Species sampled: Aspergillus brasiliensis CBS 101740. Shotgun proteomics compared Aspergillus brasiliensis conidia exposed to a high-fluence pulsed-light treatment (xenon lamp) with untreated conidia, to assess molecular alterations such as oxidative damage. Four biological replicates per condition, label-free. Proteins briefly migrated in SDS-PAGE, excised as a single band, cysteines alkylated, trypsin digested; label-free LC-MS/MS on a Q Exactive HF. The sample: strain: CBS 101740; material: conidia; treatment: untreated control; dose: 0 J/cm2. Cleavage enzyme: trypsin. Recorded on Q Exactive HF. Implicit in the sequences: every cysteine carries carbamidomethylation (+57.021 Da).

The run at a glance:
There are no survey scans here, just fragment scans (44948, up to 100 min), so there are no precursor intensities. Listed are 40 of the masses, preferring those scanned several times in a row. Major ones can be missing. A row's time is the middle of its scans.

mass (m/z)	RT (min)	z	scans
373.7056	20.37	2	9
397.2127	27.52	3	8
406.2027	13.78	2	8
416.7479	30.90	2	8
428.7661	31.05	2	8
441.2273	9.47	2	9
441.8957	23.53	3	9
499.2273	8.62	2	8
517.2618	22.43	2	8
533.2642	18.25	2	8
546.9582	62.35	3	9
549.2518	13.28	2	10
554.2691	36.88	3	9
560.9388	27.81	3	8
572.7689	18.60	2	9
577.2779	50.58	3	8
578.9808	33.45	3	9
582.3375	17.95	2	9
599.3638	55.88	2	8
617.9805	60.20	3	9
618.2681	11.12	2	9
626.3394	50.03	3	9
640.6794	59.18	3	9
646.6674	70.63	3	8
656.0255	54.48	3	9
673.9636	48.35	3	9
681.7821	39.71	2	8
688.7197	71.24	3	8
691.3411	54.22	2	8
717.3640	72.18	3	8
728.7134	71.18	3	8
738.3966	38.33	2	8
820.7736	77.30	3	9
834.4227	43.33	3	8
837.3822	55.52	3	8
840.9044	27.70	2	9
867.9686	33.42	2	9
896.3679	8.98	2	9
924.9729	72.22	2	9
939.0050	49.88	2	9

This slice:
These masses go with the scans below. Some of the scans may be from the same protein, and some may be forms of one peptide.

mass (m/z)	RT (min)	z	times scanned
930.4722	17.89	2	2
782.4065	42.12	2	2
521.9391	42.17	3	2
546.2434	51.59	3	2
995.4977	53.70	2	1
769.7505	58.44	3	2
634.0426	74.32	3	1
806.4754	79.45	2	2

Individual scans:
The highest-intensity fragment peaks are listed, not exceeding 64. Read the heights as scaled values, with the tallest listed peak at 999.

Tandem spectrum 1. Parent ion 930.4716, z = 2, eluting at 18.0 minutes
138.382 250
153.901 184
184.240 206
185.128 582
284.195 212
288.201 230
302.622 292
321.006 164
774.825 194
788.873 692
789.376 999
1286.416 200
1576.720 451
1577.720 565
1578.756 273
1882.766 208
Possible identities:
- AIVPSGASTGQHEAHELR - 60%
Source protein: Enolase (ASPBRDRAFT_129036, A0A1L9UGE4), if the peptide is right
Peak identities: 185.13 (b2); 284.20 (b3); 288.20 (y2); 788.87 (y15++); 789.38 (y15++ M+1)

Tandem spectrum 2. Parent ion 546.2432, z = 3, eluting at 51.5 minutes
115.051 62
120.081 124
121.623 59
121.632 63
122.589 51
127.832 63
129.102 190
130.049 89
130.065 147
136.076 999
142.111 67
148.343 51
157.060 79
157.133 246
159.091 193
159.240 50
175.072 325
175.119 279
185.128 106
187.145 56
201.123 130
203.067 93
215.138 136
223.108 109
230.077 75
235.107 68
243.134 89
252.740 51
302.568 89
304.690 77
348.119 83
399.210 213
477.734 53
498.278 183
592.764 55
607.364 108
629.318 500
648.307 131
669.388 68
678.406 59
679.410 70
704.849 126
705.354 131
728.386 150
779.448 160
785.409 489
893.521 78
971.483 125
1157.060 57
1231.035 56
Possible identities:
- DSYADNWGVMVSHR - 99%
Source protein: Enolase (ASPBRDRAFT_129036, A0A1L9UGE4)
Peak identities: 136.08 (immonium Y); 159.09 (immonium W); 175.07 (a2); 175.12 (y1); 203.07 (b2); 230.08 (int. DN); 235.11 (int. YA); 348.12 (b3-H2O); 399.21 (y3); 477.73 (y8-NH3++); 498.28 (y4); 629.32 (y5); 728.39 (y6); 785.41 (y7); 971.48 (y8)

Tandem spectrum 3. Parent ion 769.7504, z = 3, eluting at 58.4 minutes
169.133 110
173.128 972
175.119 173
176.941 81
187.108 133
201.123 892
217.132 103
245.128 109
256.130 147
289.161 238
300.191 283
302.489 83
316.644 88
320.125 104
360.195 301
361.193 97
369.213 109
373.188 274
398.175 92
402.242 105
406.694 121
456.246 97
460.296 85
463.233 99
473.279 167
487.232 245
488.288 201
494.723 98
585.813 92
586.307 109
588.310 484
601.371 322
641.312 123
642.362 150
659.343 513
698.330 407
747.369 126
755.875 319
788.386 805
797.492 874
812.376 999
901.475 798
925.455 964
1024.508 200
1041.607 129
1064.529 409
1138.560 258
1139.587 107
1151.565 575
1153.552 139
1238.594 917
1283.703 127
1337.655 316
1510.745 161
Possible identities:
- KPYVLPVPFQNVLNGGSHAGGR - 99%
Source protein: Enolase (ASPBRDRAFT_129036, A0A1L9UGE4)
Peak identities: 175.12 (y1); 217.13 (int. PF-CO); 245.13 (int. PF); 289.16 (y3); 360.20 (y4); 373.19 (int. PFQ); 398.18 (y9-NH3++); 406.69 (y9++); 463.23 (y10++); 487.23 (int. PFQN); 488.29 (b4); 601.37 (b5); 641.31 (y7); 642.36 (b11++); 698.33 (y8); 747.37 (y15-NH3++); 755.88 (y15++); 797.49 (b7); 812.38 (y9); 901.48 (y18-H2O++); 925.46 (y10); 1041.61 (b9); 1138.56 (y12); 1283.70 (b11); 1510.75 (y15)
Probable second peptide in the scan: SIVSSYIEAGEINR/2 at m/z 769.40, with 201.12 (b2); 300.19 (b3); 402.24 (y3); 588.31 (y5); 659.34 (y6); 788.39 (y7); 1064.53 (y9); 1151.57 (y10); 1238.59 (y11)

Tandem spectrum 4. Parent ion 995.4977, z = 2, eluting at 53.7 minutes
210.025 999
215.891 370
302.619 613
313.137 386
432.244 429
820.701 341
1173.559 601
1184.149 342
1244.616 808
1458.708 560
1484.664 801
Possible identities:
- ISIAM[Oxidation]DVASSEFYKADVK - 60%
Source protein: Enolase (ASPBRDRAFT_129036, A0A1L9UGE4), if the peptide is right
Peak identities: 432.24 (y4); 1173.56 (y10); 1244.62 (y11); 1458.71 (y13)

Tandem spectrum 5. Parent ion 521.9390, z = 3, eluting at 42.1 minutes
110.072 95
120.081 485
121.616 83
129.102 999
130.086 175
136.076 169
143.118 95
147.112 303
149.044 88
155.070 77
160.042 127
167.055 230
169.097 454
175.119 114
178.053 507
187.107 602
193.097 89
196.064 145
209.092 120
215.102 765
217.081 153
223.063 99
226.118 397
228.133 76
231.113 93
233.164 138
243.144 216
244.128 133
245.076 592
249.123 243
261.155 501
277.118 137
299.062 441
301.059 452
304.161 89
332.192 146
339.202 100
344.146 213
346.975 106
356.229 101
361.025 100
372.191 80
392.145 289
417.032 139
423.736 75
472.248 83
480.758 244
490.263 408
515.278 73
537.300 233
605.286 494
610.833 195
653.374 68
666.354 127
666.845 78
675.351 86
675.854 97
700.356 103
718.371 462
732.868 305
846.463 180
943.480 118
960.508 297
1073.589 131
Possible identities:
- VDEFLNKLDGTANK - 99%
Source protein: Enolase (ASPBRDRAFT_129036, A0A1L9UGE4)
Peak identities: 120.08 (immonium F); 129.10 (y1-H2O); 130.09 (y1-NH3); 147.11 (y1); 187.11 (a2); 215.10 (b2); 217.08 (int. DE-CO); 228.13 (int. LN); 243.14 (y2-H2O); 244.13 (y2-NH3); 245.08 (int. DE); 249.12 (int. EF-CO); 261.16 (y2); 277.12 (int. EF); 332.19 (y3); 344.15 (b3); 356.23 (int. LNK); 392.15 (int. DEF); 423.74 (y8++); 472.25 (y5-H2O); 480.76 (y9++); 490.26 (y5); 537.30 (y10++); 605.29 (y6); 610.83 (y11++); 666.35 (y12-H2O++); 666.85 (y12-NH3++); 675.35 (y12++); 675.85 (y12++ M+1); 700.36 (y7-H2O); 718.37 (y7); 732.87 (y13++); 846.46 (y8); 943.48 (y9-NH3); 960.51 (y9); 1073.59 (y10)

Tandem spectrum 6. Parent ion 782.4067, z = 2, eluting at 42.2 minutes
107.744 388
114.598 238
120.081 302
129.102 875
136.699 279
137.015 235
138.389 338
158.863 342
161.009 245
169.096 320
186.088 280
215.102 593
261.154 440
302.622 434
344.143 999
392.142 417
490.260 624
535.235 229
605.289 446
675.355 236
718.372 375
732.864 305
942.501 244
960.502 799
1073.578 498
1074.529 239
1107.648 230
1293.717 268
Same neutral mass as scan 5, in a different charge state and at about the same time. The peaks in common include that scan's y2, y5, y6, y7, y9, y10, y12++ and y13++.
Possible identities:
- VDEFLNKLDGTANK - 99%
Source protein: Enolase (ASPBRDRAFT_129036, A0A1L9UGE4)
Peak identities: 120.08 (immonium F); 129.10 (y1-H2O); 186.09 (int. AN); 215.10 (b2); 261.15 (y2); 344.14 (b3); 392.14 (int. DEF); 490.26 (y5); 605.29 (y6); 675.36 (y12++); 718.37 (y7); 732.86 (y13++); 942.50 (b8-NH3); 960.50 (y9); 1073.58 (y10); 1074.53 (b9)

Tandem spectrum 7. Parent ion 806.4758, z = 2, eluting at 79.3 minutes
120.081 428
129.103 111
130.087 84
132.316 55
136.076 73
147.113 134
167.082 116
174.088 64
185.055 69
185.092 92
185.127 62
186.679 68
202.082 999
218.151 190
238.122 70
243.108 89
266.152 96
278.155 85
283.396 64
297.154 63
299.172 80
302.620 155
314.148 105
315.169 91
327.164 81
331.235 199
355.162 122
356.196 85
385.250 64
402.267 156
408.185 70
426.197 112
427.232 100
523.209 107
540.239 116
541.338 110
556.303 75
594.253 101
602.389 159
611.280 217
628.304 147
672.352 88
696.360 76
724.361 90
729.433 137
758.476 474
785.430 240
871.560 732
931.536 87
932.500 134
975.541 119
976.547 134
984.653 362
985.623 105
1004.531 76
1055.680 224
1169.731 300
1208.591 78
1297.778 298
Possible identities:
- SNLGANAILGVSLAIAK - 99%
Source protein: Enolase (ASPBRDRAFT_129036, A0A1L9UGE4)
Peak identities: 129.10 (y1-H2O); 130.09 (y1-NH3); 147.11 (y1); 174.09 (a2); 185.06 (b2-NH3); 185.13 (int. AI); 202.08 (b2); 218.15 (y2); 243.11 (int. GAN); 297.15 (b3-H2O); 299.17 (int. NAI); 314.15 (int. GANA); 315.17 (b3); 331.24 (y3); 355.16 (b4-NH3); 385.25 (y4-NH3); 402.27 (y4); 426.20 (b5-NH3); 540.24 (b6-NH3); 602.39 (y6); 611.28 (b7-NH3); 628.30 (b7); 724.36 (b8-NH3); 758.48 (y8); 871.56 (y9); 984.65 (y10); 1055.68 (y11); 1169.73 (y12); 1297.78 (y14)

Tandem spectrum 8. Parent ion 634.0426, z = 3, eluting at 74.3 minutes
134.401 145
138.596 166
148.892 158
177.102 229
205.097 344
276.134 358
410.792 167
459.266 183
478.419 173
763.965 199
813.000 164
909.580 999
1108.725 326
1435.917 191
Possible identities:
- GFAVAFAQAKPAAIVLLGR - 60%
Source protein: Uncharacterized protein (ASPBRDRAFT_78426, A0A1L9U7X2), if the peptide is right
Peak identities: 177.10 (a2); 205.10 (b2); 276.13 (b3); 813.00 (y16++); 909.58 (y9); 1108.73 (y11)

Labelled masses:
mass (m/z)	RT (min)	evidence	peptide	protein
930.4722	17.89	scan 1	AIVPSGASTGQHEAHELR (uncertain)	Enolase (A0A1L9UGE4), if the peptide is right
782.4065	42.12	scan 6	VDEFLNKLDGTANK	Enolase (A0A1L9UGE4)
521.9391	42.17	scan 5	VDEFLNKLDGTANK	Enolase (A0A1L9UGE4)
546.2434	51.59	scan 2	DSYADNWGVMVSHR	Enolase (A0A1L9UGE4)
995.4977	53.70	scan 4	ISIAM[Oxidation]DVASSEFYKADVK (uncertain)	Enolase (A0A1L9UGE4), if the peptide is right
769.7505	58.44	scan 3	KPYVLPVPFQNVLNGGSHAGGR	Enolase (A0A1L9UGE4)
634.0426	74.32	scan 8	GFAVAFAQAKPAAIVLLGR (uncertain)	Uncharacterized protein (A0A1L9U7X2), if the peptide is right
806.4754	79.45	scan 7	SNLGANAILGVSLAIAK	Enolase (A0A1L9UGE4)

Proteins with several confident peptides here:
- Scans 2, 3, 5, 6 and 7: 4 peptides of Enolase (ASPBRDRAFT_129036, A0A1L9UGE4). These scans cover residues 90-120, 142-163 and 363-376 of its 438 residues. Scans 1 and 4 may belong here too.